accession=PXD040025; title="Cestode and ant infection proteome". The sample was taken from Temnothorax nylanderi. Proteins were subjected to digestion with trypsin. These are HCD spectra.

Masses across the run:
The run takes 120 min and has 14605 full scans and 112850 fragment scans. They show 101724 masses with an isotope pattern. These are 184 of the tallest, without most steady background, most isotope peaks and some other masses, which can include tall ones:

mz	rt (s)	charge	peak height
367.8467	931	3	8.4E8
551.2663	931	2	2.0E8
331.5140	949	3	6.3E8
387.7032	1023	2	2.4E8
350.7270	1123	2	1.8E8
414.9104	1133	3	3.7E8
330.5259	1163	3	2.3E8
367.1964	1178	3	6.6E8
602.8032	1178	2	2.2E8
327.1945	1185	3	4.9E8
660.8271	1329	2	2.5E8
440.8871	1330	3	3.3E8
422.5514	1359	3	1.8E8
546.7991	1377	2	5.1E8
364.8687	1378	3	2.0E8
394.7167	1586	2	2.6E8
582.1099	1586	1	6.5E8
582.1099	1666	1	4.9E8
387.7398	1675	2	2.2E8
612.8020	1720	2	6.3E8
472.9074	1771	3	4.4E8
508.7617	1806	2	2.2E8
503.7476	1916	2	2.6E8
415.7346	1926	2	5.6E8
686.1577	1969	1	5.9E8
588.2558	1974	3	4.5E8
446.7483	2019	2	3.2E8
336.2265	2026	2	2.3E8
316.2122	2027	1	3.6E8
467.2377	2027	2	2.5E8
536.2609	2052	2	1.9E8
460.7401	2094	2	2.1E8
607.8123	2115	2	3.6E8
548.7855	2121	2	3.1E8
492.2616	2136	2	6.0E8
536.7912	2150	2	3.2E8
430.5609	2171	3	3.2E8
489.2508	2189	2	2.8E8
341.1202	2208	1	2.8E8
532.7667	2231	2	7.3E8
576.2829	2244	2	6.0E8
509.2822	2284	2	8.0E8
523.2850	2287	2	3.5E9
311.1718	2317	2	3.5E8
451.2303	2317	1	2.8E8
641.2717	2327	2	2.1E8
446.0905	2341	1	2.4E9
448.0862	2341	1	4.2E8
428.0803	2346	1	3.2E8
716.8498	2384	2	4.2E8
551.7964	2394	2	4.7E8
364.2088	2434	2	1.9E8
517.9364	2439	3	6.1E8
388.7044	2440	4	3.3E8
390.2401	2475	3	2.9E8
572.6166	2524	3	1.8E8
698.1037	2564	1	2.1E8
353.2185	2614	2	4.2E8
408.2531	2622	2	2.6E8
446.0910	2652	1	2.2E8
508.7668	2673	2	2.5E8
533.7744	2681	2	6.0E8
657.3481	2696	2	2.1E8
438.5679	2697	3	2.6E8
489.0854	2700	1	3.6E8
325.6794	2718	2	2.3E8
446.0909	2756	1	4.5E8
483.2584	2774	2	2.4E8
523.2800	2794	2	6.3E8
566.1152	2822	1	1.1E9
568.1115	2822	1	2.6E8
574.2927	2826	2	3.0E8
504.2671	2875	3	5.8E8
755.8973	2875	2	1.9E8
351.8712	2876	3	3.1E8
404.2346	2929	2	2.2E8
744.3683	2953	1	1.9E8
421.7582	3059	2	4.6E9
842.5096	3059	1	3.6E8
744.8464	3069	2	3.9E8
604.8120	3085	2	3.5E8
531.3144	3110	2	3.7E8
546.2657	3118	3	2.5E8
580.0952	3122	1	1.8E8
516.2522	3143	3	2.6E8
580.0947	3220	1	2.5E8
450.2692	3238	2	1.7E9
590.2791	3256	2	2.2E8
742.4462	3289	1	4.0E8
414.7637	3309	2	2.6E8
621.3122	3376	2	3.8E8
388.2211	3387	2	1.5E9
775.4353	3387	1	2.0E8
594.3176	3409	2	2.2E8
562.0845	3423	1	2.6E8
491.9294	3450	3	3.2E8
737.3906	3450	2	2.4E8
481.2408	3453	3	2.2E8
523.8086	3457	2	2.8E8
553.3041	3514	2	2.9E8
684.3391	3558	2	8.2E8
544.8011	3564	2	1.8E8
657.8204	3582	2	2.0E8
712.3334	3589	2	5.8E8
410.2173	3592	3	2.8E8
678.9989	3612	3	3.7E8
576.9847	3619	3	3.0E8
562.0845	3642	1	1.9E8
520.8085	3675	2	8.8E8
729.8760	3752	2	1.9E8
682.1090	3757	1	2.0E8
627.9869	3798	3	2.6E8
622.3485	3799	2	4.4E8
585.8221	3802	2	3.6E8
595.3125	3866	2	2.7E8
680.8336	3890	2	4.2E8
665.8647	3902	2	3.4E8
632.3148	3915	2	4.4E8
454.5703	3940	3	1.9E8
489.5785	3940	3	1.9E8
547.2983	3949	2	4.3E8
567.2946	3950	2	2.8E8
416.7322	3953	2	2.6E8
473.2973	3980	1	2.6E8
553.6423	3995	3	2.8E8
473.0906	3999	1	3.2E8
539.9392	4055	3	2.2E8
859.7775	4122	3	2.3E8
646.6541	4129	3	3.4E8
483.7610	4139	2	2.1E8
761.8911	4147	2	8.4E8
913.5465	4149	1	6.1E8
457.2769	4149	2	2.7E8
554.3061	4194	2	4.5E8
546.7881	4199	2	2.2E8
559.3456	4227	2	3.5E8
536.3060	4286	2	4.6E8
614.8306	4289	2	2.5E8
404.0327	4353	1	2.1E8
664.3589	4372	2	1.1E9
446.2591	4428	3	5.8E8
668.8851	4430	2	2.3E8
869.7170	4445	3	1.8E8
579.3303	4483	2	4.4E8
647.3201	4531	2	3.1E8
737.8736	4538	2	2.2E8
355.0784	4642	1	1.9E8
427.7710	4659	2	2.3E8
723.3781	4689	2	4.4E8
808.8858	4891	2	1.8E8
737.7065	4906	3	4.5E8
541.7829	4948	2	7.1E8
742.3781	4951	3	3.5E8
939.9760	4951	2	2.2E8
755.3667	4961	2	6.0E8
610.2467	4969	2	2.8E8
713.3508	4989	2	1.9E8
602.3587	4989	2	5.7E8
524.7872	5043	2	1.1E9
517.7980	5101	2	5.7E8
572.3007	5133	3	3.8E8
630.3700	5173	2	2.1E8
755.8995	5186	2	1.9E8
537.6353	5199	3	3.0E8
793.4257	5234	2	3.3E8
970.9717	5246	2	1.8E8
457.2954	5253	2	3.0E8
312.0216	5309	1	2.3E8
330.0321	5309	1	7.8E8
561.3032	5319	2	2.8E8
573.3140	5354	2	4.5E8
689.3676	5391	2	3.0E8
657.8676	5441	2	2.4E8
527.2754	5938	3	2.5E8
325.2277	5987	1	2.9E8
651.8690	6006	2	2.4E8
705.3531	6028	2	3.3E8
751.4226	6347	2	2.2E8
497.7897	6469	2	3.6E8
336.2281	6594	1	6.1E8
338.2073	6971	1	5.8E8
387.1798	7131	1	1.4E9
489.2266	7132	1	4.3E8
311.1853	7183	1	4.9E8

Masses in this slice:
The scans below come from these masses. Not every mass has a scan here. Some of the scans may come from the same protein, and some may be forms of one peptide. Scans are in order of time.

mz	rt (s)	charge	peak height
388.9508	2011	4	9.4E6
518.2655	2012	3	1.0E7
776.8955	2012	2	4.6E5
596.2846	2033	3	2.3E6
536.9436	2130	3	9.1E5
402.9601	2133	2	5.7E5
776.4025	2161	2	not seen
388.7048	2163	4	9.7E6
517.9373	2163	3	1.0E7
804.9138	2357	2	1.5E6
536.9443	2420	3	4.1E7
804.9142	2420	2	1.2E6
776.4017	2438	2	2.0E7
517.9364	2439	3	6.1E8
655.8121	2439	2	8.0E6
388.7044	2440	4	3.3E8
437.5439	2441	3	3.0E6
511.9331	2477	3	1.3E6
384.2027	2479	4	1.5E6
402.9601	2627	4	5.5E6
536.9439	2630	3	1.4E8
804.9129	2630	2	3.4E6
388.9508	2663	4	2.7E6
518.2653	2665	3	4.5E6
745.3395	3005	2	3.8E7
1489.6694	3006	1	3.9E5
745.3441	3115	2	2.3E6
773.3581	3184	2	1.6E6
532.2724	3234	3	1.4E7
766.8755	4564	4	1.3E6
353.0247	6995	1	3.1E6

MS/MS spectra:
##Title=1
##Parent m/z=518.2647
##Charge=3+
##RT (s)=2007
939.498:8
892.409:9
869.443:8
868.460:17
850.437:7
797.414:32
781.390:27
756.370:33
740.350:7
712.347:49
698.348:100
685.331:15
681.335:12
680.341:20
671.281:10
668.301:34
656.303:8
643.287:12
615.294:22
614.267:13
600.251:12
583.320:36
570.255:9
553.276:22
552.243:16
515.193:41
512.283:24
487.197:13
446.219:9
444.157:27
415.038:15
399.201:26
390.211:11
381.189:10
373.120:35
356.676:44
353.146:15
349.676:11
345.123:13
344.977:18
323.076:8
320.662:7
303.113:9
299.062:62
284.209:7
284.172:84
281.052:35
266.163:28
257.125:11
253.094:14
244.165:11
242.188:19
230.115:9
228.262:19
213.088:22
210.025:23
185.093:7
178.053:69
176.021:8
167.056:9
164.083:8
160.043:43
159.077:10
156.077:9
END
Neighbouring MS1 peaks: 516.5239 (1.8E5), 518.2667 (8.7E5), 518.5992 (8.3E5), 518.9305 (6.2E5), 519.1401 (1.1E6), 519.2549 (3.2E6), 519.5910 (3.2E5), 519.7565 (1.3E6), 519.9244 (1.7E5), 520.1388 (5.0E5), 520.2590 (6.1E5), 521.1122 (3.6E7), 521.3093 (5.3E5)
Possible peptides: {"LKPDC(+57.02)AAVN(+0.98)AIDHK": "99%"}
Assigned peaks: y6 at 698.35; y2 at 284.17; internal-PDC(+57.02)AA at 515.19; y5 at 583.32; internal-PDC(+57.02) at 373.12; b6-NH3 at 668.30; b7 at 756.37; y7 at 797.41; y2-H2O at 266.16; internal-PDC(+57.02)A at 444.16; y3 at 399.20; y4 at 512.28; y6-H2O at 680.34; b2 at 242.19; y8 at 868.46; b6 at 685.33; y7-H2O 2+ at 390.21; y6 2+ at 349.68; y3-H2O at 381.19; internal-C(+57.02)AA at 303.11; y9 at 939.50; y12 2+ at 656.30; y8-H2O at 850.44

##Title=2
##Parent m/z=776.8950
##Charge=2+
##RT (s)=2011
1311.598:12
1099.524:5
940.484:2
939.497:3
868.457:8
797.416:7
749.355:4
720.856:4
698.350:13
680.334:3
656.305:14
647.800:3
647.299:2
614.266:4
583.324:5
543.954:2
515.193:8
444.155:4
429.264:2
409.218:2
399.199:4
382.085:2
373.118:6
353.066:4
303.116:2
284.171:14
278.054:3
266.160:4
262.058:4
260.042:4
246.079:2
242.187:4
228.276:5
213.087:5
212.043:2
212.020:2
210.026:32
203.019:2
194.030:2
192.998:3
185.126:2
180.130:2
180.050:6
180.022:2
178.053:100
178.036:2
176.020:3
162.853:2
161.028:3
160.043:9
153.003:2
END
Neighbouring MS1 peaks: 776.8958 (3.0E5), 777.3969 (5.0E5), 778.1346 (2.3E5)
The same neutral mass as scan 1, at another charge and at about the same time. Recurring here: that scan's y2, y3, y5, y6, y7, y8, y9 and y12 2+.
Possible peptides: {"LKPDC(+57.02)AAVN(+0.98)AIDHK": "99%"}
Assigned peaks: y2 at 284.17; y12 2+ at 656.31; y6 at 698.35; y12 at 1311.60; y8 at 868.46; internal-PDC(+57.02)AA at 515.19; y7 at 797.42; internal-PDC(+57.02) at 373.12; y5 at 583.32; y10 at 1099.52; b2 at 242.19; y2-H2O at 266.16; internal-PDC(+57.02)A at 444.16; internal-PDC(+57.02)AAV at 614.27; y3 at 399.20; y6-H2O at 680.33; y9 at 939.50; y12-NH3 2+ at 647.80; y12-H2O 2+ at 647.30

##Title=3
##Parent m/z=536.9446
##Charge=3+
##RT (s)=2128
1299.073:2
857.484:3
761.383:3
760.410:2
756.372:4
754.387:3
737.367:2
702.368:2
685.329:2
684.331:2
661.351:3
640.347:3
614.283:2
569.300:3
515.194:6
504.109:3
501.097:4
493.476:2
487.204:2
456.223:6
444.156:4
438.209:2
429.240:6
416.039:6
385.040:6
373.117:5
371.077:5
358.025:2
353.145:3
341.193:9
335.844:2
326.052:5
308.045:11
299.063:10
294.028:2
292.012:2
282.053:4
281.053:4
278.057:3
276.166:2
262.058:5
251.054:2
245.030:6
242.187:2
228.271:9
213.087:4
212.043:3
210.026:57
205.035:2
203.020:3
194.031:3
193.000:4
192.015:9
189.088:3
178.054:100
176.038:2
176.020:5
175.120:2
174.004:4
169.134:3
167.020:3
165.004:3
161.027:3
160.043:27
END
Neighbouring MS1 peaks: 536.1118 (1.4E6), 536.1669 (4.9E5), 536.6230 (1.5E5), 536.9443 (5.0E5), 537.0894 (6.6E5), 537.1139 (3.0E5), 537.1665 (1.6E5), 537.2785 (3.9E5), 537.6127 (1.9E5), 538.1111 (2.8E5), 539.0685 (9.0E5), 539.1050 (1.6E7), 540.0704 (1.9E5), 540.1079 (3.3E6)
Possible peptides: {"LKPDC(+57.02)AAVNAIDH(+57.02)K": "40%"}
Assigned peaks: y2 at 341.19; y3 at 456.22; b7 at 756.37; y4 at 569.30; y5 at 640.35; y6 at 754.39; b2 at 242.19; b6 at 685.33; y12 2+ at 684.33; y6-NH3 at 737.37; y3-H2O at 438.21

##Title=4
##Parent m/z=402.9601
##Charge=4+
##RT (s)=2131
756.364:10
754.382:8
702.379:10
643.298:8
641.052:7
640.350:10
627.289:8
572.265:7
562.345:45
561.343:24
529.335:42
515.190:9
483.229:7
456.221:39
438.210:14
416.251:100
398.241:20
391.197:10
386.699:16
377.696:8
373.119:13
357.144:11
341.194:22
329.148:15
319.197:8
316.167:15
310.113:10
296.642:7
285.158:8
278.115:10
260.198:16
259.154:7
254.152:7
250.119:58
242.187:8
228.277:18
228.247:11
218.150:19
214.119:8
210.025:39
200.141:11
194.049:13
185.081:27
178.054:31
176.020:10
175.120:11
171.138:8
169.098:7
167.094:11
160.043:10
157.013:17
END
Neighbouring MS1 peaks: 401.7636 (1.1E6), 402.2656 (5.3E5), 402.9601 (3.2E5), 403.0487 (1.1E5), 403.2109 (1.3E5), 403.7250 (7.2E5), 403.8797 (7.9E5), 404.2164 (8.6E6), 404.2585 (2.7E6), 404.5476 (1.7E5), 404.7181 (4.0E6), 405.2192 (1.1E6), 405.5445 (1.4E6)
Compared with scan 1, this peptide measures about 56.04 Da heavier. Recurring here: scan 1's b2. Moved by the same mass, divided by the ion's charge: that scan's y6 to 754.38, y6 2+ to 377.70.
Possible peptides: {"LKPDC(+57.02)AAVNAIDH(+57.02)K": "75%"}
Assigned peaks: y3 at 456.22; y2 at 341.19; y3-H2O at 438.21; y4 2+ at 285.16; y11-NH3 2+ at 627.29; b2 at 242.19; y6 at 754.38; y6 2+ at 377.70; y5 3+ at 214.12

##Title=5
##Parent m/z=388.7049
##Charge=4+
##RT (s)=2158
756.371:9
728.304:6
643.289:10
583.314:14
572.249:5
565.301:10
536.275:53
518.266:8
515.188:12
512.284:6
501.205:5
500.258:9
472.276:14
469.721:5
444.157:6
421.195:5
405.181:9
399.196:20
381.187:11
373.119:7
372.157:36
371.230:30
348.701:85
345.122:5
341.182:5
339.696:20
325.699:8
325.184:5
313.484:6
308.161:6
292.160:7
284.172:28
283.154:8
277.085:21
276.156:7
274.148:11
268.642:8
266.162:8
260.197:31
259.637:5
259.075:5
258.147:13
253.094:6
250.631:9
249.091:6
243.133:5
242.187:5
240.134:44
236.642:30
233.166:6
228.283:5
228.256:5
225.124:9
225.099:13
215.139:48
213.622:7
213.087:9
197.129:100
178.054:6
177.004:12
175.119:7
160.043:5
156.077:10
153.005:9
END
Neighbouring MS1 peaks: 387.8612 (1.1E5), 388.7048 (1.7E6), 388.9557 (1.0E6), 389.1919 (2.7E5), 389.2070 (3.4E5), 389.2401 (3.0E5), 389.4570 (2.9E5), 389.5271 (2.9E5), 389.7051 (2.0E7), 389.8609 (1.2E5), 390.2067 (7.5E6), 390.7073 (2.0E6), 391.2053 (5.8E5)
Compared with scan 1, this peptide measures about 0.98 Da lighter. The peaks in common include scan 1's b2, b7, y2, y3, y4 and y5.
Possible peptides: {"LKPDC(+57.02)AAVNAIDHK": "90%"}
Assigned peaks: y2 at 284.17; y3 at 399.20; y5 at 583.31; y3-H2O at 381.19; y5-H2O at 565.30; b7 at 756.37; y5-H2O 2+ at 283.15; y2-H2O at 266.16; y5 2+ at 292.16; y4 at 512.28; b2 at 242.19

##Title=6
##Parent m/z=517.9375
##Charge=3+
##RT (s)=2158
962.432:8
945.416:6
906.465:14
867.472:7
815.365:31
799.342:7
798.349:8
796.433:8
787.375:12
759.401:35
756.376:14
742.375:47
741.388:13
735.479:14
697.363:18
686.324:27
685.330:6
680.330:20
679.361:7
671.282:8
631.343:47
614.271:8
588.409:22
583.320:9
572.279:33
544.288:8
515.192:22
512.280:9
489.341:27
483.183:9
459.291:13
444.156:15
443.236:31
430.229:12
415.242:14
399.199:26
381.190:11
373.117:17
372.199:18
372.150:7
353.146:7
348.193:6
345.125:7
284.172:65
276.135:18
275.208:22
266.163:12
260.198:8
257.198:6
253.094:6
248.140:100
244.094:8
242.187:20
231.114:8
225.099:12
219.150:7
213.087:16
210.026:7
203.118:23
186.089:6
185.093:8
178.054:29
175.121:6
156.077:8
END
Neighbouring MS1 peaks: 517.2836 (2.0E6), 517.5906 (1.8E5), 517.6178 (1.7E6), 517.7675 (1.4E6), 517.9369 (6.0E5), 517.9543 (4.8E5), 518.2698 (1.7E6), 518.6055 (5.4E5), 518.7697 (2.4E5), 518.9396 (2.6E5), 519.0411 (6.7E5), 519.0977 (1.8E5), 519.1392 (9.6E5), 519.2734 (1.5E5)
Same neutral mass as scan 5, at another charge and at about the same time. The peaks in common include scan 5's b2, b7, y2, y3, y4 and y5.
Possible peptides: {"LKPDC(+57.02)AAVNAIDHK": "99%"}
Assigned peaks: y2 at 284.17; y3 at 399.20; internal-PDC(+57.02)AA at 515.19; y6-NH3 at 680.33; b2 at 242.19; y6 at 697.36; internal-PDC(+57.02) at 373.12; internal-PDC(+57.02)A at 444.16; b7 at 756.38; y2-H2O at 266.16; y3-H2O at 381.19; y4 at 512.28; y5 at 583.32; y7 at 796.43; y8 at 867.47; b6 at 685.33
Further peaks fit a co-eluting peptide: RTNAENEFVTIKK (3+, m/z 517.29): y2 at 275.21; b3 at 372.20; b4 at 443.24; y4 at 489.34; b5 at 572.28; y5 at 588.41; b6 at 686.32; y6 at 735.48; b7 at 815.37; b8 at 962.43

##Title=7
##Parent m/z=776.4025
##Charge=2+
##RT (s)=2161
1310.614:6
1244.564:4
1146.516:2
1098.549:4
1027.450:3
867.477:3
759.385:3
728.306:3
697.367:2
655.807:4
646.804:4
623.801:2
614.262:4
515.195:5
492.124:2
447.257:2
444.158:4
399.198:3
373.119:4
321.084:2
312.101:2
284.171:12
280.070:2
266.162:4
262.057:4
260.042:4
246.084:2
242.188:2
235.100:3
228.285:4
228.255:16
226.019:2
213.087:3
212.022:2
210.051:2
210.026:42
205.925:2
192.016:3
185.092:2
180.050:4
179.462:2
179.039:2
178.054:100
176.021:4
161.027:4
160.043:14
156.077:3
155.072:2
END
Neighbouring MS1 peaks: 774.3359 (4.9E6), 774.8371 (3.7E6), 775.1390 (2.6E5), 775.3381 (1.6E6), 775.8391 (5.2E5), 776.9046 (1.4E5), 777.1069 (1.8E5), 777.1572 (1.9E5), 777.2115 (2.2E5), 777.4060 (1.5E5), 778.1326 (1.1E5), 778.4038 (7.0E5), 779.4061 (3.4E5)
The same neutral mass as scan 5, in a different charge state and at about the same time. Recurring here: scan 5's b2, y2 and y3.
Possible peptides: {"LKPDC(+57.02)AAVNAIDHK": "90%"}
Assigned peaks: y2 at 284.17; y12 at 1310.61; y12-H2O 2+ at 646.80; y12 2+ at 655.81; y2-H2O at 266.16; y10 at 1098.55; y3 at 399.20; y8 at 867.48; b2 at 242.19; y6 at 697.37

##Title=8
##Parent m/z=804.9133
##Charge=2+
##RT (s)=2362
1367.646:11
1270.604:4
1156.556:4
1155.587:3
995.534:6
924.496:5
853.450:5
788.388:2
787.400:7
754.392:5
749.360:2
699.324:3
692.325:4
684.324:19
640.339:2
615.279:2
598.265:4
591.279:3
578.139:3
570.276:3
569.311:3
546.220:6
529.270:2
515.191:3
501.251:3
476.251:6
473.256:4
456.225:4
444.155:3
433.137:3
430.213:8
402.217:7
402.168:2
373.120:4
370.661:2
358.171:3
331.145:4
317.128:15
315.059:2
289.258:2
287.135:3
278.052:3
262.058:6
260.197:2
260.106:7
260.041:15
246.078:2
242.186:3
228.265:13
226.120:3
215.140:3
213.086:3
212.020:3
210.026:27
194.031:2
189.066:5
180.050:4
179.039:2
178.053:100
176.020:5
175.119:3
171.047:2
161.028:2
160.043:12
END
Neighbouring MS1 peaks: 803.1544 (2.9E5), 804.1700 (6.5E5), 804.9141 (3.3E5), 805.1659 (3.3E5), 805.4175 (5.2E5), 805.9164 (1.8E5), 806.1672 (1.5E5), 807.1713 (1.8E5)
Compared with scan 6, the neutral mass is about 57.02 Da heavier. Recurring here: scan 6's b2. Shifted by that mass: scan 6's y3 to 456.23, y4 to 569.31, y5 to 640.34, y6 to 754.39, y7 to 853.45.
Possible peptides: {"LKPDC(+57.02)AAVNAIDH(+57.02)K": "65%", "LKPDC(+57.02)AAVNAID(+57.02)HK": "10%"}
Assigned peaks for the first candidate: y12 2+ at 684.32; y12 at 1367.65; y9 at 995.53; b9-H2O 2+ at 476.25; y7 at 853.45; y8 at 924.50; y6 at 754.39; y3 at 456.23; y11 at 1270.60; y4 at 569.31; y10 at 1155.59; b2 at 242.19; y5 at 640.34

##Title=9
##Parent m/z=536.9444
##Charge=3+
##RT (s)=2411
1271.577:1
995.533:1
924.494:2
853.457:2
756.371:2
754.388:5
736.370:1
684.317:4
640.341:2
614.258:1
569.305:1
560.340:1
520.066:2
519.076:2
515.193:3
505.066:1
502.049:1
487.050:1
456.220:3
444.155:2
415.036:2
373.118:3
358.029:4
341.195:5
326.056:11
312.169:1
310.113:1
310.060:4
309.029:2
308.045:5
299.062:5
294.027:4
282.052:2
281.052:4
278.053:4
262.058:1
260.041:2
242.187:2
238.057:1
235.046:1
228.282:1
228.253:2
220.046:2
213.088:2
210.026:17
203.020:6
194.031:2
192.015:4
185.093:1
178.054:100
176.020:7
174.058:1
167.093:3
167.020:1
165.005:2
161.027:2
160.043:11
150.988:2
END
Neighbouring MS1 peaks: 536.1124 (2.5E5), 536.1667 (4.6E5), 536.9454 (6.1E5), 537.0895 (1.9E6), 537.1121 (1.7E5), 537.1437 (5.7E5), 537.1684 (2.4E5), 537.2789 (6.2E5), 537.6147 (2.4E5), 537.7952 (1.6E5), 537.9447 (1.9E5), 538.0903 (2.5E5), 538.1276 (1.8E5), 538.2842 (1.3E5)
Possible peptides: {"LKPDC(+57.02)AAVNAIDH(+57.02)K": "40%"}
Assigned peaks: y2 at 341.20; y6 at 754.39; y12 2+ at 684.32; y3 at 456.22; y8 at 924.49; y7 at 853.46; b7 at 756.37; y5 at 640.34; b2 at 242.19; y4 at 569.31; y9 at 995.53; y6-H2O at 736.37

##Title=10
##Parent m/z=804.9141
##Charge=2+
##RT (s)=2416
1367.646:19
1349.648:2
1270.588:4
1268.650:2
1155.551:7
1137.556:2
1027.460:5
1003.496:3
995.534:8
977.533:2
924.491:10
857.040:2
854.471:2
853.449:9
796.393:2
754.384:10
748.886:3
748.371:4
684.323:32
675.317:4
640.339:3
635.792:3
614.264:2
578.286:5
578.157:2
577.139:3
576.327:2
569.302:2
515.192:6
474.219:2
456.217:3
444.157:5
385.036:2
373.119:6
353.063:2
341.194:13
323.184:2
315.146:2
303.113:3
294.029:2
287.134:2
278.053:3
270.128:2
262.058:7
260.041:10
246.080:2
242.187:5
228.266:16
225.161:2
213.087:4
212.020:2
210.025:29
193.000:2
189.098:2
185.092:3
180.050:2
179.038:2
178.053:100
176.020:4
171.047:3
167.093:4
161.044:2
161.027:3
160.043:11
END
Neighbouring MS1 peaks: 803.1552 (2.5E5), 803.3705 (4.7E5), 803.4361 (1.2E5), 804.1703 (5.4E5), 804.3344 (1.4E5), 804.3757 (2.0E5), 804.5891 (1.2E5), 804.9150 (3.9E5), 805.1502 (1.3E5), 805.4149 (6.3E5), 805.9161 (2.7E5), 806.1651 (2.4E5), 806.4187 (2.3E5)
Relative to scan 6, the neutral mass is about 57.02 Da heavier. Shared peaks include scan 6's b2. Shifted by that mass: scan 6's y2 to 341.19, y3 to 456.22, y4 to 569.30, y5 to 640.34, y6 to 754.38.
Possible peptides: {"LKPDC(+57.02)AAVNAIDH(+57.02)K": "75%"}
Assigned peaks: y12 2+ at 684.32; y12 at 1367.65; y2 at 341.19; y6 at 754.38; y8 at 924.49; y7 at 853.45; y9 at 995.53; y10 at 1155.55; internal-PDC(+57.02)AA at 515.19; internal-PDC(+57.02) at 373.12; internal-PDC(+57.02)A at 444.16; y10 2+ at 578.29; b2 at 242.19; y13 2+ at 748.37; y11 at 1270.59; y12-H2O 2+ at 675.32; y11 2+ at 635.79; y5 at 640.34; internal-C(+57.02)AA at 303.11; y3 at 456.22; internal-PDC(+57.02)AAV at 614.26; y12-H2O at 1349.65; b12 at 1268.65; y4 at 569.30; prec-NH3 2+ at 796.39; y9-H2O at 977.53; b2-NH3 at 225.16; y2-H2O at 323.18; y10-H2O at 1137.56

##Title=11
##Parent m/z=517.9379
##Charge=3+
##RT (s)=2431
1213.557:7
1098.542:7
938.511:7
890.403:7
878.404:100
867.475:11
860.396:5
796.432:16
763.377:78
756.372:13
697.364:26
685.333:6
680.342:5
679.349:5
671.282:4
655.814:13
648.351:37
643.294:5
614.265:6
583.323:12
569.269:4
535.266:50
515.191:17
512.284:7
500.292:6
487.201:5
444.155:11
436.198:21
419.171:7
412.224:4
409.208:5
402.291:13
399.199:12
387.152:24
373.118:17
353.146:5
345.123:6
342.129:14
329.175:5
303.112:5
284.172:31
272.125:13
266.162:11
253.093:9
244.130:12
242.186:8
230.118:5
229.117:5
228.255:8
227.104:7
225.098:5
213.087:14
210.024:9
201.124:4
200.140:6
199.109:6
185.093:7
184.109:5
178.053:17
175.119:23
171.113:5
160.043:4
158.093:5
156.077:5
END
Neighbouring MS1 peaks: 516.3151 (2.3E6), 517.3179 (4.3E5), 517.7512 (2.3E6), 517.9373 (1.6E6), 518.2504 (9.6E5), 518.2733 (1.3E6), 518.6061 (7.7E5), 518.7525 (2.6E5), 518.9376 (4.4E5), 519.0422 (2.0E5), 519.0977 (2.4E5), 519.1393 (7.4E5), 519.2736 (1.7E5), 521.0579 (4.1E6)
Same precursor as scan 6, but 5 min later. Recurring here: that scan's b7, y2, y3, y4, y5, y6, y7 and y8.
Possible peptides: {"LKPDC(+57.02)AAVNAIDHK": "99%"}
Assigned peaks: y2 at 284.17; y6 at 697.36; internal-PDC(+57.02)AA at 515.19; internal-PDC(+57.02) at 373.12; y7 at 796.43; b7 at 756.37; y12 2+ at 655.81; y3 at 399.20; y5 at 583.32; y2-H2O at 266.16; internal-PDC(+57.02)A at 444.16; y8 at 867.48; b2 at 242.19; y11 at 1213.56; y4 at 512.28; y9 at 938.51; y10 at 1098.54; internal-PDC(+57.02)AAV at 614.27; b6 at 685.33; y6-NH3 at 680.34; internal-C(+57.02)AA at 303.11; y6-H2O at 679.35

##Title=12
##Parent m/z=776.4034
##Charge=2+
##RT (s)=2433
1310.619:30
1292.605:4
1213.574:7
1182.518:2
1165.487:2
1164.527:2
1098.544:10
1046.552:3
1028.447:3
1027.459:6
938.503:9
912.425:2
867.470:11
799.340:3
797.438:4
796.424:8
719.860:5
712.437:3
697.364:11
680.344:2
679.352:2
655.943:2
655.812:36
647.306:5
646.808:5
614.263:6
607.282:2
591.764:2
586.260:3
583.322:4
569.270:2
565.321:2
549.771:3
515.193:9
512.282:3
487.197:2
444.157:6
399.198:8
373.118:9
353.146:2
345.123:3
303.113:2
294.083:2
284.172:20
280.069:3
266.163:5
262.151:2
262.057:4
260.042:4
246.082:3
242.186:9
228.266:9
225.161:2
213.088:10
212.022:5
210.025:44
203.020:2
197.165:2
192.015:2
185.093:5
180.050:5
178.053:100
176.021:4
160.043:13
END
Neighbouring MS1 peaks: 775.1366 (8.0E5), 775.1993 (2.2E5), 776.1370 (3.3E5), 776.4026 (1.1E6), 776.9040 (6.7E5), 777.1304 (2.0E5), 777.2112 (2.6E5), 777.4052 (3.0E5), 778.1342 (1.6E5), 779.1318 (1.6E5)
Same neutral mass as scan 11, in a different charge state and at about the same time. The peaks in common include scan 11's y5, y6, y7, y8, y9, y10, y11 and y12 2+.
Possible peptides: {"LKPDC(+57.02)AAVNAIDHK": "99%"}
Assigned peaks: y12 2+ at 655.81; y12 at 1310.62; y2 at 284.17; y8 at 867.47; y6 at 697.36; y10 at 1098.54; internal-PDC(+57.02)AA at 515.19; internal-PDC(+57.02) at 373.12; b2 at 242.19; y9 at 938.50; y3 at 399.20; y7 at 796.42; y11 at 1213.57; internal-PDC(+57.02)A at 444.16; internal-PDC(+57.02)AAV at 614.26; y2-H2O at 266.16; y13 2+ at 719.86; y12-NH3 2+ at 647.31; y12-H2O 2+ at 646.81; y5 at 583.32; y12-H2O at 1292.61; y10 2+ at 549.77; y4 at 512.28; b2-NH3 at 225.16; y11 2+ at 607.28; y6-NH3 at 680.34; internal-C(+57.02)AA at 303.11; y6-H2O at 679.35

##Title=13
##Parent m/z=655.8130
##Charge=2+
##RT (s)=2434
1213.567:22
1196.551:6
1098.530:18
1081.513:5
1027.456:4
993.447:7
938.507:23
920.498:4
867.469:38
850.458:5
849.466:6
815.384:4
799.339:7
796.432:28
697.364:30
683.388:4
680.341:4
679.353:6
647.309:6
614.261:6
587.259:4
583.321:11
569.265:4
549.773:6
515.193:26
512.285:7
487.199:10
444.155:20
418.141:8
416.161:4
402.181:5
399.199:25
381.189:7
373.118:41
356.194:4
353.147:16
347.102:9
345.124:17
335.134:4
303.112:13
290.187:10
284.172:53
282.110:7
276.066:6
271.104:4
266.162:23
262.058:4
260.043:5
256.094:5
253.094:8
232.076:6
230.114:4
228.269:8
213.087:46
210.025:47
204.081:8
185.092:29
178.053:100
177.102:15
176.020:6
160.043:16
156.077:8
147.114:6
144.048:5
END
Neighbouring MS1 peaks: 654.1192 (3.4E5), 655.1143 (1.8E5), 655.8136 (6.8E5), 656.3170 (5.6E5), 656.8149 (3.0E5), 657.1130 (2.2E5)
Against scan 7, the neutral mass is about 241.18 Da lighter. Shared peaks include scan 7's y2, y3, y6, y8 and y10.
Possible peptides: {"PDC(+57.02)AAVNAIDHK": "99%"}
Assigned peaks: y2 at 284.17; b2 at 213.09; b3 at 373.12; y8 at 867.47; y6 at 697.36; a2 at 185.09; y7 at 796.43; b5 at 515.19; y3 at 399.20; y9 at 938.51; y2-H2O at 266.16; y11 at 1213.57; b4 at 444.16; y10 at 1098.53; a3 at 345.12; internal-C(+57.02)AA at 303.11; y5 at 583.32; a5 at 487.20; internal-DC(+57.02)A at 347.10; internal-DH at 253.09; internal-C(+57.02)A-CO at 204.08; internal-DC(+57.02)AA at 418.14; y3-H2O at 381.19; y4 at 512.29; b8 at 799.34; y1 at 147.11; b6 at 614.26; y8-H2O at 849.47; internal-DC(+57.02) at 276.07; internal-C(+57.02)A at 232.08; y10 2+ at 549.77; y6-H2O at 679.35; y10-NH3 at 1081.51; internal-C(+57.02)AAV at 402.18; a4 at 416.16; y6-NH3 at 680.34; internal-AAVN at 356.19; y9-H2O at 920.50; b10 at 1027.46

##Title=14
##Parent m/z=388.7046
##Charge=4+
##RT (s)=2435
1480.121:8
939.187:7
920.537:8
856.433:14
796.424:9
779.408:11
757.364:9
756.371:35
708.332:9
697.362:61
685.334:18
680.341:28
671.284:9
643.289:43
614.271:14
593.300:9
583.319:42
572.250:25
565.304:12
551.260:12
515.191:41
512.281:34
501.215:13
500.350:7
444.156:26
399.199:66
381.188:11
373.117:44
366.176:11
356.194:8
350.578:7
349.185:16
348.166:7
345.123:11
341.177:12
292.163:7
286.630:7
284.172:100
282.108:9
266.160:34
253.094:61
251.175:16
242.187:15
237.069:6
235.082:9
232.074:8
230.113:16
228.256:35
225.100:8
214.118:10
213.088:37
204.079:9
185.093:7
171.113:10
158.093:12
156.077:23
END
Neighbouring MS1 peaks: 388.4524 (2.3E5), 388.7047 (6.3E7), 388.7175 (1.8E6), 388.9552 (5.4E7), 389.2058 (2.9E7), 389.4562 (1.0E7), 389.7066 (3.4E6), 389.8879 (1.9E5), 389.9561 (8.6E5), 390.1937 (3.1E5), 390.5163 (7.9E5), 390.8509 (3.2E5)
Same neutral mass as scan 7, in a different charge state, but 5 min later. Shared peaks include that scan's b2, y2, y3 and y6.
Possible peptides: {"LKPDC(+57.02)AAVNAIDHK": "99%"}
Assigned peaks: y2 at 284.17; y3 at 399.20; internal-DH at 253.09; y6 at 697.36; internal-PDC(+57.02) at 373.12; y5 at 583.32; internal-PDC(+57.02)AA at 515.19; internal-PD at 213.09; b7 at 756.37; y2-H2O at 266.16; y4 at 512.28; y6-NH3 at 680.34; internal-PDC(+57.02)A at 444.16; b6 at 685.33; y6 2+ at 349.19; b2 at 242.19; internal-KPDC(+57.02) at 501.22; y5-H2O at 565.30; internal-IDH at 366.18; y3-H2O at 381.19; y7-NH3 at 779.41; internal-AV at 171.11; internal-VN at 214.12; y7 at 796.42; internal-C(+57.02)A-CO at 204.08; internal-C(+57.02)A at 232.07; internal-DH-CO at 225.10; internal-AAVN at 356.19; y5 2+ at 292.16; internal-PD-CO at 185.09

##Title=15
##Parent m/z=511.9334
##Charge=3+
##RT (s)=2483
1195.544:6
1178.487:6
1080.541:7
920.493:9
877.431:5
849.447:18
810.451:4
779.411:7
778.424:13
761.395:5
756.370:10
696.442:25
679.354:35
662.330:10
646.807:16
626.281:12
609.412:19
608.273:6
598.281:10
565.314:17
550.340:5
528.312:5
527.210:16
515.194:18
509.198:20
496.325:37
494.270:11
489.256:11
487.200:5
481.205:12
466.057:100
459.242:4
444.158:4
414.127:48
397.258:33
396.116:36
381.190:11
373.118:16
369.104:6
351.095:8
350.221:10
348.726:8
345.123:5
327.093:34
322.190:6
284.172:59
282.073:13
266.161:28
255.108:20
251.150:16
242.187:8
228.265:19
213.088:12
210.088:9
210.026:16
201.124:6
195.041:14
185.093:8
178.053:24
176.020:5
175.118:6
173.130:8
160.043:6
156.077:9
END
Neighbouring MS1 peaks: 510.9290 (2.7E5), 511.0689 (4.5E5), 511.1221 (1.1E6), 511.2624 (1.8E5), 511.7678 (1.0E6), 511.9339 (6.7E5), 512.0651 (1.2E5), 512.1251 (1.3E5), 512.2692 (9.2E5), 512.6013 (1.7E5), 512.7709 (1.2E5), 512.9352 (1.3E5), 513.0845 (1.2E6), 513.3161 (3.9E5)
Relative to scan 14, this peptide measures about 18.01 Da lighter. Shared peaks include scan 14's b2, b7 and y2. Shifted by that mass: that scan's y3 to 381.19, y4 to 494.27, y5 to 565.31, y6 to 679.35, y7 to 778.42.
Possible peptides: {"LKPDC(+57.02)AAVNAID(-18.01)HK": "90%"}
Assigned peaks: y2 at 284.17; y6 at 679.35; y2-H2O at 266.16; y8 at 849.45; internal-PDC(+57.02)AA at 515.19; y5 at 565.31; internal-PDC(+57.02) at 373.12; y12 2+ at 646.81; y7 at 778.42; y3 at 381.19; y4 at 494.27; y11 2+ at 598.28; y6-NH3 at 662.33; b7 at 756.37; y9 at 920.49; b2 at 242.19; y10 at 1080.54; y11 at 1195.54; y7-NH3 at 761.40; internal-PDC(+57.02)A at 444.16

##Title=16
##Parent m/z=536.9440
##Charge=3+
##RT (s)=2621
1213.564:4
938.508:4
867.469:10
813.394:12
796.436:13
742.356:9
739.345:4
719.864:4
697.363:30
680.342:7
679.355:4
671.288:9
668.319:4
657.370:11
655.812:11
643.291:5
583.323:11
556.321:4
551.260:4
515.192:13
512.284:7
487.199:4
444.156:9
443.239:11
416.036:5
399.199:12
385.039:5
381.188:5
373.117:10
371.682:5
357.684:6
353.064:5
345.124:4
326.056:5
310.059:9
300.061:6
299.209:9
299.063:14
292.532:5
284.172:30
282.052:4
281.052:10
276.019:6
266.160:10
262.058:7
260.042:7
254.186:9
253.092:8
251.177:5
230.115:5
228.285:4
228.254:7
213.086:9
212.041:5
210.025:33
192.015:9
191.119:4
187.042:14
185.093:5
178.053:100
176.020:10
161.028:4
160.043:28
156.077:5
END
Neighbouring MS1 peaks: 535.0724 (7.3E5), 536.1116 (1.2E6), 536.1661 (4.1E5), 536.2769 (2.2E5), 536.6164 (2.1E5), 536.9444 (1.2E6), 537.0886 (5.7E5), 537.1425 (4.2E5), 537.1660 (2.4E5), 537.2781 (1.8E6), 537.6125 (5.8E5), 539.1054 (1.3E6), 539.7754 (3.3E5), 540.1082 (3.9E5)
Against scan 12, the neutral mass is about 57.02 Da heavier. The peaks in common include scan 12's y5, y6, y7, y8, y9, y11, y12 2+ and y13 2+. Shifted by that mass: scan 12's b2 to 299.21.
Possible peptides: {"(+57.02)-LKPDC(+57.02)AAVNAIDHK": "85%"}
Assigned peaks: y2 at 284.17; y6 at 697.36; internal-PDC(+57.02)AA at 515.19; y7 at 796.44; b7 at 813.39; y3 at 399.20; y5 at 583.32; y12 2+ at 655.81; y2-H2O at 266.16; y8 at 867.47; internal-PDC(+57.02) at 373.12; b6 at 742.36; b2 at 299.21; internal-PDC(+57.02)A at 444.16; y4 at 512.28; y6-NH3 at 680.34; b6 2+ at 371.68; y3-H2O at 381.19; y9 at 938.51; y6-H2O at 679.36; y11 at 1213.56; y13 2+ at 719.86

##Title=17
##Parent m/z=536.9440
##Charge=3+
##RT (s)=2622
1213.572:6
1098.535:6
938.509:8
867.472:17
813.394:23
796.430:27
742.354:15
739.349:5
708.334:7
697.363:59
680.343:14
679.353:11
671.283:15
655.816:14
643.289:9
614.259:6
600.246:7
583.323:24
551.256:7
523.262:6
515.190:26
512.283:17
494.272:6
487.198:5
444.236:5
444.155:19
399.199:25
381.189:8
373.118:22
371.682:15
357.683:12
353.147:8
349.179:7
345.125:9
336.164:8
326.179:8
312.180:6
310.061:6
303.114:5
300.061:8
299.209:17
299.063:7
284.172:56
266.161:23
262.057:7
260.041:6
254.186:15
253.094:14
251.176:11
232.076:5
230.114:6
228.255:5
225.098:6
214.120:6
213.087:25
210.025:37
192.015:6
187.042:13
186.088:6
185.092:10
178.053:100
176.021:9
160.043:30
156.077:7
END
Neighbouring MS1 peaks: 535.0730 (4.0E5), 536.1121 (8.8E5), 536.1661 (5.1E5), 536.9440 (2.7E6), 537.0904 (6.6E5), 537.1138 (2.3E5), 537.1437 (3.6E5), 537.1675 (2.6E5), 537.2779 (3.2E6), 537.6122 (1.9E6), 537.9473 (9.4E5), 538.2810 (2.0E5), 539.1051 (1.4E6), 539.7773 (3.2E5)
The same precursor as scan 16 and at about the same time. Shared peaks include scan 16's y4, y5, y6, y7, y8, y9, y11 and y12 2+.
Possible peptides: {"(+57.02)-LKPDC(+57.02)AAVNAIDHK": "65%", "LK(+57.02)PDC(+57.02)AAVNAIDHK": "5%"}
Assigned peaks for the first candidate: y6 at 697.36; y2 at 284.17; y7 at 796.43; internal-PDC(+57.02)AA at 515.19; internal-PD at 213.09; y3 at 399.20; y5 at 583.32; b7 at 813.39; y2-H2O at 266.16; internal-PDC(+57.02) at 373.12; internal-PDC(+57.02)A at 444.16; y4 at 512.28; b2 at 299.21; y8 at 867.47; b6 at 742.35; b6 2+ at 371.68; internal-DH at 253.09; y6-NH3 at 680.34; y12 2+ at 655.82; y6-H2O at 679.35; internal-PD-CO at 185.09; b5 2+ at 336.16; y9 at 938.51; y3-H2O at 381.19; internal-VN at 214.12; internal-NA at 186.09; y4-H2O at 494.27; y11 at 1213.57; internal-PDC(+57.02)AAV at 614.26; internal-DH-CO at 225.10; y10 at 1098.54; internal-C(+57.02)AA at 303.11; internal-C(+57.02)A at 232.08

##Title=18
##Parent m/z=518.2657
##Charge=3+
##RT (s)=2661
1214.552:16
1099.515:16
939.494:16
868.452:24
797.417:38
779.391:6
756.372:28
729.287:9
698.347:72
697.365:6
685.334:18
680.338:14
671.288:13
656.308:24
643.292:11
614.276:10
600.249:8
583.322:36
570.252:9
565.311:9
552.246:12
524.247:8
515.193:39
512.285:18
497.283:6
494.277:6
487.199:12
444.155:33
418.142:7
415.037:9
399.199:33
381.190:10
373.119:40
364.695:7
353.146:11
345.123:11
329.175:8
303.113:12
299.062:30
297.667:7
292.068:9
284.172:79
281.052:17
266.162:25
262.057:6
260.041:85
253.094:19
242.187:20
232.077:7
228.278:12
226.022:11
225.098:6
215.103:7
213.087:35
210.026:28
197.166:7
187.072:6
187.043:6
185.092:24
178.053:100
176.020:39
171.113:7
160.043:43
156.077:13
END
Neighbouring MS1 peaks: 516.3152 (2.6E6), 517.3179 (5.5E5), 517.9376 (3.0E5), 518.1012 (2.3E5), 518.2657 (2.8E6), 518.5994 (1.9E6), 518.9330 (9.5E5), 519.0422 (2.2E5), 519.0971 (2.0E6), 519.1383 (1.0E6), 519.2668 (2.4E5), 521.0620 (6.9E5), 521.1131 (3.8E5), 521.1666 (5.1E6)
The same neutral mass as scan 2, in a different charge state, but 11 min later. Recurring here: scan 2's y3, y5, y6, y7, y8, y9, y10 and y12 2+.
Possible peptides: {"LKPDC(+57.02)AAVN(+0.98)AIDHK": "99%"}
Assigned peaks: y2 at 284.17; y6 at 698.35; internal-PDC(+57.02) at 373.12; internal-PDC(+57.02)AA at 515.19; y7 at 797.42; y5 at 583.32; y3 at 399.20; internal-PDC(+57.02)A at 444.16; b7 at 756.37; y2-H2O at 266.16; y8 at 868.45; y12 2+ at 656.31; b2 at 242.19; y4 at 512.29; b6 at 685.33; y10 at 1099.52; y11 at 1214.55; y9 at 939.49; y6-H2O at 680.34; internal-C(+57.02)AA at 303.11; y3-H2O at 381.19; y5-H2O at 565.31; internal-DC(+57.02)AA at 418.14; y4-H2O at 494.28

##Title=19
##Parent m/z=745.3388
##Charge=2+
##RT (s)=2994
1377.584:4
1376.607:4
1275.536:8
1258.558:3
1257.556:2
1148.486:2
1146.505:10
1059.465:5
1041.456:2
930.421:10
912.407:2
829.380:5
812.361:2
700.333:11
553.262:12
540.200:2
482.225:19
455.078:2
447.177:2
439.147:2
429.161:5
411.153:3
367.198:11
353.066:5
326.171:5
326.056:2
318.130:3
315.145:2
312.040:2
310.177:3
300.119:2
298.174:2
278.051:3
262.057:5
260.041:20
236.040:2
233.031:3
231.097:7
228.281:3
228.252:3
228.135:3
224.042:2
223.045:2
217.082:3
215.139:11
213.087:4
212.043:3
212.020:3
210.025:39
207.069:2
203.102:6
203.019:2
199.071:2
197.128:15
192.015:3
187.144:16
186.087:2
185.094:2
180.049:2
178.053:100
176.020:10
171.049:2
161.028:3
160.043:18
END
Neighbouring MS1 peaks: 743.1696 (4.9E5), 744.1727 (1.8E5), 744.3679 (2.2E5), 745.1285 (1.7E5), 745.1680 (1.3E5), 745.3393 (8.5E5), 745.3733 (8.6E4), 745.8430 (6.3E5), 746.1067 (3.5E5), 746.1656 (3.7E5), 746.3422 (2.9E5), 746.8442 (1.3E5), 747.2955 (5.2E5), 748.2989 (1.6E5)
Possible peptides: {"ITESETEFAN(+0.98)GYK": "99%"}
Assigned peaks: y4 at 482.23; a2 at 187.14; b2-H2O at 197.13; y5 at 553.26; y6 at 700.33; y3 at 367.20; b2 at 215.14; y10 at 1146.51; y8 at 930.42; y11 at 1275.54; y7 at 829.38; b3-H2O at 326.17; y9 at 1059.47; internal-TES at 318.13; y2 at 310.18; internal-TES-H2O at 300.12; y8-H2O at 912.41; y9-H2O at 1041.46

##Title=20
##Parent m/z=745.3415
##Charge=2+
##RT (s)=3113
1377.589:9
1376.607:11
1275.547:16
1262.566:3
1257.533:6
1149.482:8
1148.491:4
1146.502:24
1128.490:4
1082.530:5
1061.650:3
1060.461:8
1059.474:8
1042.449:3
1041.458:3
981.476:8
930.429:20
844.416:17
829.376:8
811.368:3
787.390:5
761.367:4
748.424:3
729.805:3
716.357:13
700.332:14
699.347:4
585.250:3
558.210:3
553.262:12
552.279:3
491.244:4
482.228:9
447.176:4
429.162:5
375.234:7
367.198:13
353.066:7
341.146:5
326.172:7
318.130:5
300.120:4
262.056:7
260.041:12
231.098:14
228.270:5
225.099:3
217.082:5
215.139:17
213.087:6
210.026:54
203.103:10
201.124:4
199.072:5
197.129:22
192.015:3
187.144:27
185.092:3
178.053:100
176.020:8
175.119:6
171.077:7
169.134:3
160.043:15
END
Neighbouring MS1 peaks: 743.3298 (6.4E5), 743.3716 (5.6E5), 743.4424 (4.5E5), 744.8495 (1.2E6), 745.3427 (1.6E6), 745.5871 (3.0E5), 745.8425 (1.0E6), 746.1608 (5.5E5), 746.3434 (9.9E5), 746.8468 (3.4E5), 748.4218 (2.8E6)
Same precursor as scan 19, but 2 min later. Shared peaks include that scan's y4, y5, y6, y7, y8, y9, y10 and y11.
Possible peptides: {"ITESETEFAN(+0.98)GYK": "99%"}
Assigned peaks: a2 at 187.14; y10 at 1146.50; b2-H2O at 197.13; y8 at 930.43; b2 at 215.14; y11 at 1275.55; y6 at 700.33; y3 at 367.20; y5 at 553.26; y12 at 1376.61; y4 at 482.23; y7 at 829.38; y9 at 1059.47; b3-H2O at 326.17; y11-H2O at 1257.53; internal-TES at 318.13; internal-TES-H2O at 300.12; internal-TESE at 447.18; y10-H2O at 1128.49; y9-NH3 at 1042.45; y7-H2O at 811.37; y9-H2O at 1041.46

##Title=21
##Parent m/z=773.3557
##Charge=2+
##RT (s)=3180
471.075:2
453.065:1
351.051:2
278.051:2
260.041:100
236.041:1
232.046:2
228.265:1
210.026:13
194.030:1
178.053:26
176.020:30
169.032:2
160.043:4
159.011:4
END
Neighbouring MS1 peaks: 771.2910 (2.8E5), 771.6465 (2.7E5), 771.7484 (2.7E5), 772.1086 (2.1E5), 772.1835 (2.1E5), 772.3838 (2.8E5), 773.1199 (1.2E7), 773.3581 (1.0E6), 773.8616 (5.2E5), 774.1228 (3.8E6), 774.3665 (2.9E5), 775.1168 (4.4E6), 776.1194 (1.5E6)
Possible peptides: {"(+57.02)-ITESETEFANGYK": "30%"}
Assigned peaks: no assignments

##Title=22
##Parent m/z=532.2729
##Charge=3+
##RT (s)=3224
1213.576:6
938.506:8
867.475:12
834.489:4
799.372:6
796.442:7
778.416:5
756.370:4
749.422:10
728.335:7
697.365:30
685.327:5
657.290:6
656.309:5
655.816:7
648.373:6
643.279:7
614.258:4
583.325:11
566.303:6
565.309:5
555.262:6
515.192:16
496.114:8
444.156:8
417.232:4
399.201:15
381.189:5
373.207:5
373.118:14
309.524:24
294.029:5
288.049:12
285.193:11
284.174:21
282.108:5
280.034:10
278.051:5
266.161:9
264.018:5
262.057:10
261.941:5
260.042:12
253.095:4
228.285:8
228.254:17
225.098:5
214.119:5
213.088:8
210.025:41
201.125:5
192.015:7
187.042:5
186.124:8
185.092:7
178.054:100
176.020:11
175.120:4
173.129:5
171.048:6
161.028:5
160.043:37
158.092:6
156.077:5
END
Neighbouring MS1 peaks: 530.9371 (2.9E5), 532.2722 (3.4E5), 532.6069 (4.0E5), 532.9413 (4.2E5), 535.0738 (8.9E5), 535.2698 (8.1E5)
Compared with scan 16, this peptide measures about 14.01 Da lighter. The peaks in common include scan 16's y3, y5, y6, y7, y8, y9, y11 and y12 2+. Moved by the same mass: that scan's b2 to 285.19, b6 to 728.34, b7 to 799.37.
Possible peptides: {"LK(+43.01)PDC(+57.02)AAVNAIDHK": "60%", "(+43.01)-LKPDC(+57.02)AAVNAIDHK": "30%"}
Assigned peaks for the first candidate: y6 at 697.37; y2 at 284.17; internal-PDC(+57.02)AA at 515.19; y3 at 399.20; internal-PDC(+57.02) at 373.12; y8 at 867.48; y5 at 583.33; b2 at 285.19; y2-H2O at 266.16; y9 at 938.51; internal-PDC(+57.02)A at 444.16; y7 at 796.44; y12 2+ at 655.82; b6 at 728.34; b7 at 799.37; y11 at 1213.58; b5 at 657.29; y5-NH3 at 566.30; y7-H2O at 778.42; y5-H2O at 565.31; y3-H2O at 381.19

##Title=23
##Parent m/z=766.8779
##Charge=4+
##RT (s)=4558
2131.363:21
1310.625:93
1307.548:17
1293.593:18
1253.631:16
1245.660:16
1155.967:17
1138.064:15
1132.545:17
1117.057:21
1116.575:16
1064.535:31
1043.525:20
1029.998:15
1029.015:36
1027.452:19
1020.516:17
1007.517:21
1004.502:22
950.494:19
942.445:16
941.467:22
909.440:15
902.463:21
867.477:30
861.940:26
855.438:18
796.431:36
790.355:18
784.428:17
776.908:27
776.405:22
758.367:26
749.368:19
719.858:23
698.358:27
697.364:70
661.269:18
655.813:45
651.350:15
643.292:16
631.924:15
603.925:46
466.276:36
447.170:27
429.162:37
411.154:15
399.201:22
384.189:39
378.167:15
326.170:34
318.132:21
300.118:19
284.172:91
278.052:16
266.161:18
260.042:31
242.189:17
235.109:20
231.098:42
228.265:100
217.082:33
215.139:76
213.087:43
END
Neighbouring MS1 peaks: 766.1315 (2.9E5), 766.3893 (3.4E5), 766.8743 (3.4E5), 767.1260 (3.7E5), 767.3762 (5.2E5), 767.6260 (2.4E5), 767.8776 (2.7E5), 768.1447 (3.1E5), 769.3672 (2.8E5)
Relative to scan 16, the neutral mass is about 1455.67 Da heavier. Recurring here: scan 16's y2, y3, y6, y7, y8, y12 2+ and y13 2+.
Possible peptides: {"ITESETEFANGYK(+43.01)LKPDC(+57.02)AAVNAIDHK": "70%"}
Assigned peaks: y12 at 1310.63; y2 at 284.17; b2 at 215.14; y6 at 697.36; y12 2+ at 655.81; y7 at 796.43; y18 2+ at 1029.02; b3-H2O at 326.17; y19 2+ at 1064.54; y8 at 867.48; internal-TESE at 447.17; y14 2+ M+1 at 776.91; y15 2+ at 861.94; y13 2+ at 719.86; y14 2+ at 776.41; y3 at 399.20; internal-TES at 318.13; internal-TES-H2O at 300.12; b7 at 790.36; y12-NH3 at 1293.59; y2-H2O at 266.16; y18-NH3 2+ at 1020.52; b6-H2O at 643.29; internal-TEF at 378.17; y20 2+ at 1138.06

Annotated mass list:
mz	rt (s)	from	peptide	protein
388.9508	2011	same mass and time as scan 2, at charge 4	LKPDC(+57.02)AAVN(+0.98)AIDHK	Apolipophorins (A0A4S2KSG0)
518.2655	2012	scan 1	LKPDC(+57.02)AAVN(+0.98)AIDHK	Apolipophorins (A0A4S2KSG0)
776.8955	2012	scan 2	LKPDC(+57.02)AAVN(+0.98)AIDHK	Apolipophorins (A0A4S2KSG0)
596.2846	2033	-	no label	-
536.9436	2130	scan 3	LKPDC(+57.02)AAVNAIDH(+57.02)K (only a guess)	Apolipophorins (A0A4S2KSG0), if the peptide is right
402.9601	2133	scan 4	LKPDC(+57.02)AAVNAIDH(+57.02)K (uncertain)	Apolipophorins (A0A4S2KSG0), if the peptide is right
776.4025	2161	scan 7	LKPDC(+57.02)AAVNAIDHK	Apolipophorins (A0A4S2KSG0)
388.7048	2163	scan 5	LKPDC(+57.02)AAVNAIDHK	Apolipophorins (A0A4S2KSG0)
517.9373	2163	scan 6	LKPDC(+57.02)AAVNAIDHK	Apolipophorins (A0A4S2KSG0)
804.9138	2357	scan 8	LKPDC(+57.02)AAVNAIDH(+57.02)K (uncertain)	Apolipophorins (A0A4S2KSG0), if the peptide is right
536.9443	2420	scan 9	LKPDC(+57.02)AAVNAIDH(+57.02)K (only a guess)	Apolipophorins (A0A4S2KSG0), if the peptide is right
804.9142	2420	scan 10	LKPDC(+57.02)AAVNAIDH(+57.02)K (uncertain)	Apolipophorins (A0A4S2KSG0), if the peptide is right
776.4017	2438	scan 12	LKPDC(+57.02)AAVNAIDHK	Apolipophorins (A0A4S2KSG0)
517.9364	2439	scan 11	LKPDC(+57.02)AAVNAIDHK	Apolipophorins (A0A4S2KSG0)
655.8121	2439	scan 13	PDC(+57.02)AAVNAIDHK	Apolipophorins (A0A4S2KSG0)
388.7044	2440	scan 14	LKPDC(+57.02)AAVNAIDHK	Apolipophorins (A0A4S2KSG0)
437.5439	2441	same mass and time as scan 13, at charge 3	PDC(+57.02)AAVNAIDHK	Apolipophorins (A0A4S2KSG0)
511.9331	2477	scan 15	LKPDC(+57.02)AAVNAID(-18.01)HK	Apolipophorins (A0A4S2KSG0)
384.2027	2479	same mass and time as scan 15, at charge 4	LKPDC(+57.02)AAVNAID(-18.01)HK	Apolipophorins (A0A4S2KSG0)
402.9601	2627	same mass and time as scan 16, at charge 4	(+57.02)-LKPDC(+57.02)AAVNAIDHK	Apolipophorins (A0A4S2KSG0)
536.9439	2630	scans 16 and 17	(+57.02)-LKPDC(+57.02)AAVNAIDHK	Apolipophorins (A0A4S2KSG0)
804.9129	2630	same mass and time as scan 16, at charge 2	(+57.02)-LKPDC(+57.02)AAVNAIDHK	Apolipophorins (A0A4S2KSG0)
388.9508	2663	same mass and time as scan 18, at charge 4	LKPDC(+57.02)AAVN(+0.98)AIDHK	Apolipophorins (A0A4S2KSG0)
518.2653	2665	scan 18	LKPDC(+57.02)AAVN(+0.98)AIDHK	Apolipophorins (A0A4S2KSG0)
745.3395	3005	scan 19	ITESETEFAN(+0.98)GYK	Apolipophorins (A0A4S2KSG0)
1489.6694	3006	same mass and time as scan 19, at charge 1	ITESETEFAN(+0.98)GYK	Apolipophorins (A0A4S2KSG0)
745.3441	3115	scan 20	ITESETEFAN(+0.98)GYK	Apolipophorins (A0A4S2KSG0)
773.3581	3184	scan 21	(+57.02)-ITESETEFANGYK (only a guess)	Apolipophorins (A0A4S2KSG0), if the peptide is right
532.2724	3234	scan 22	LK(+43.01)PDC(+57.02)AAVNAIDHK (site uncertain)	Apolipophorins (A0A4S2KSG0)
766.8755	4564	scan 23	ITESETEFANGYK(+43.01)LKPDC(+57.02)AAVNAIDHK (uncertain)	Apolipophorins (A0A4S2KSG0), if the peptide is right
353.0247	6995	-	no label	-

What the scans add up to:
- Scans 1, 2, 5, 6, 7, 11, 12, 13, 14, 15, 16, 18, 19, 20 and 22: 3 peptides of Apolipophorins (DBV15_00558, A0A4S2KSG0, Temnothorax longispinosus). These scans cover residues 3009-3035 of its 3437 residues. Scans 3, 4, 8, 9, 10, 17, 21 and 23 may belong here too.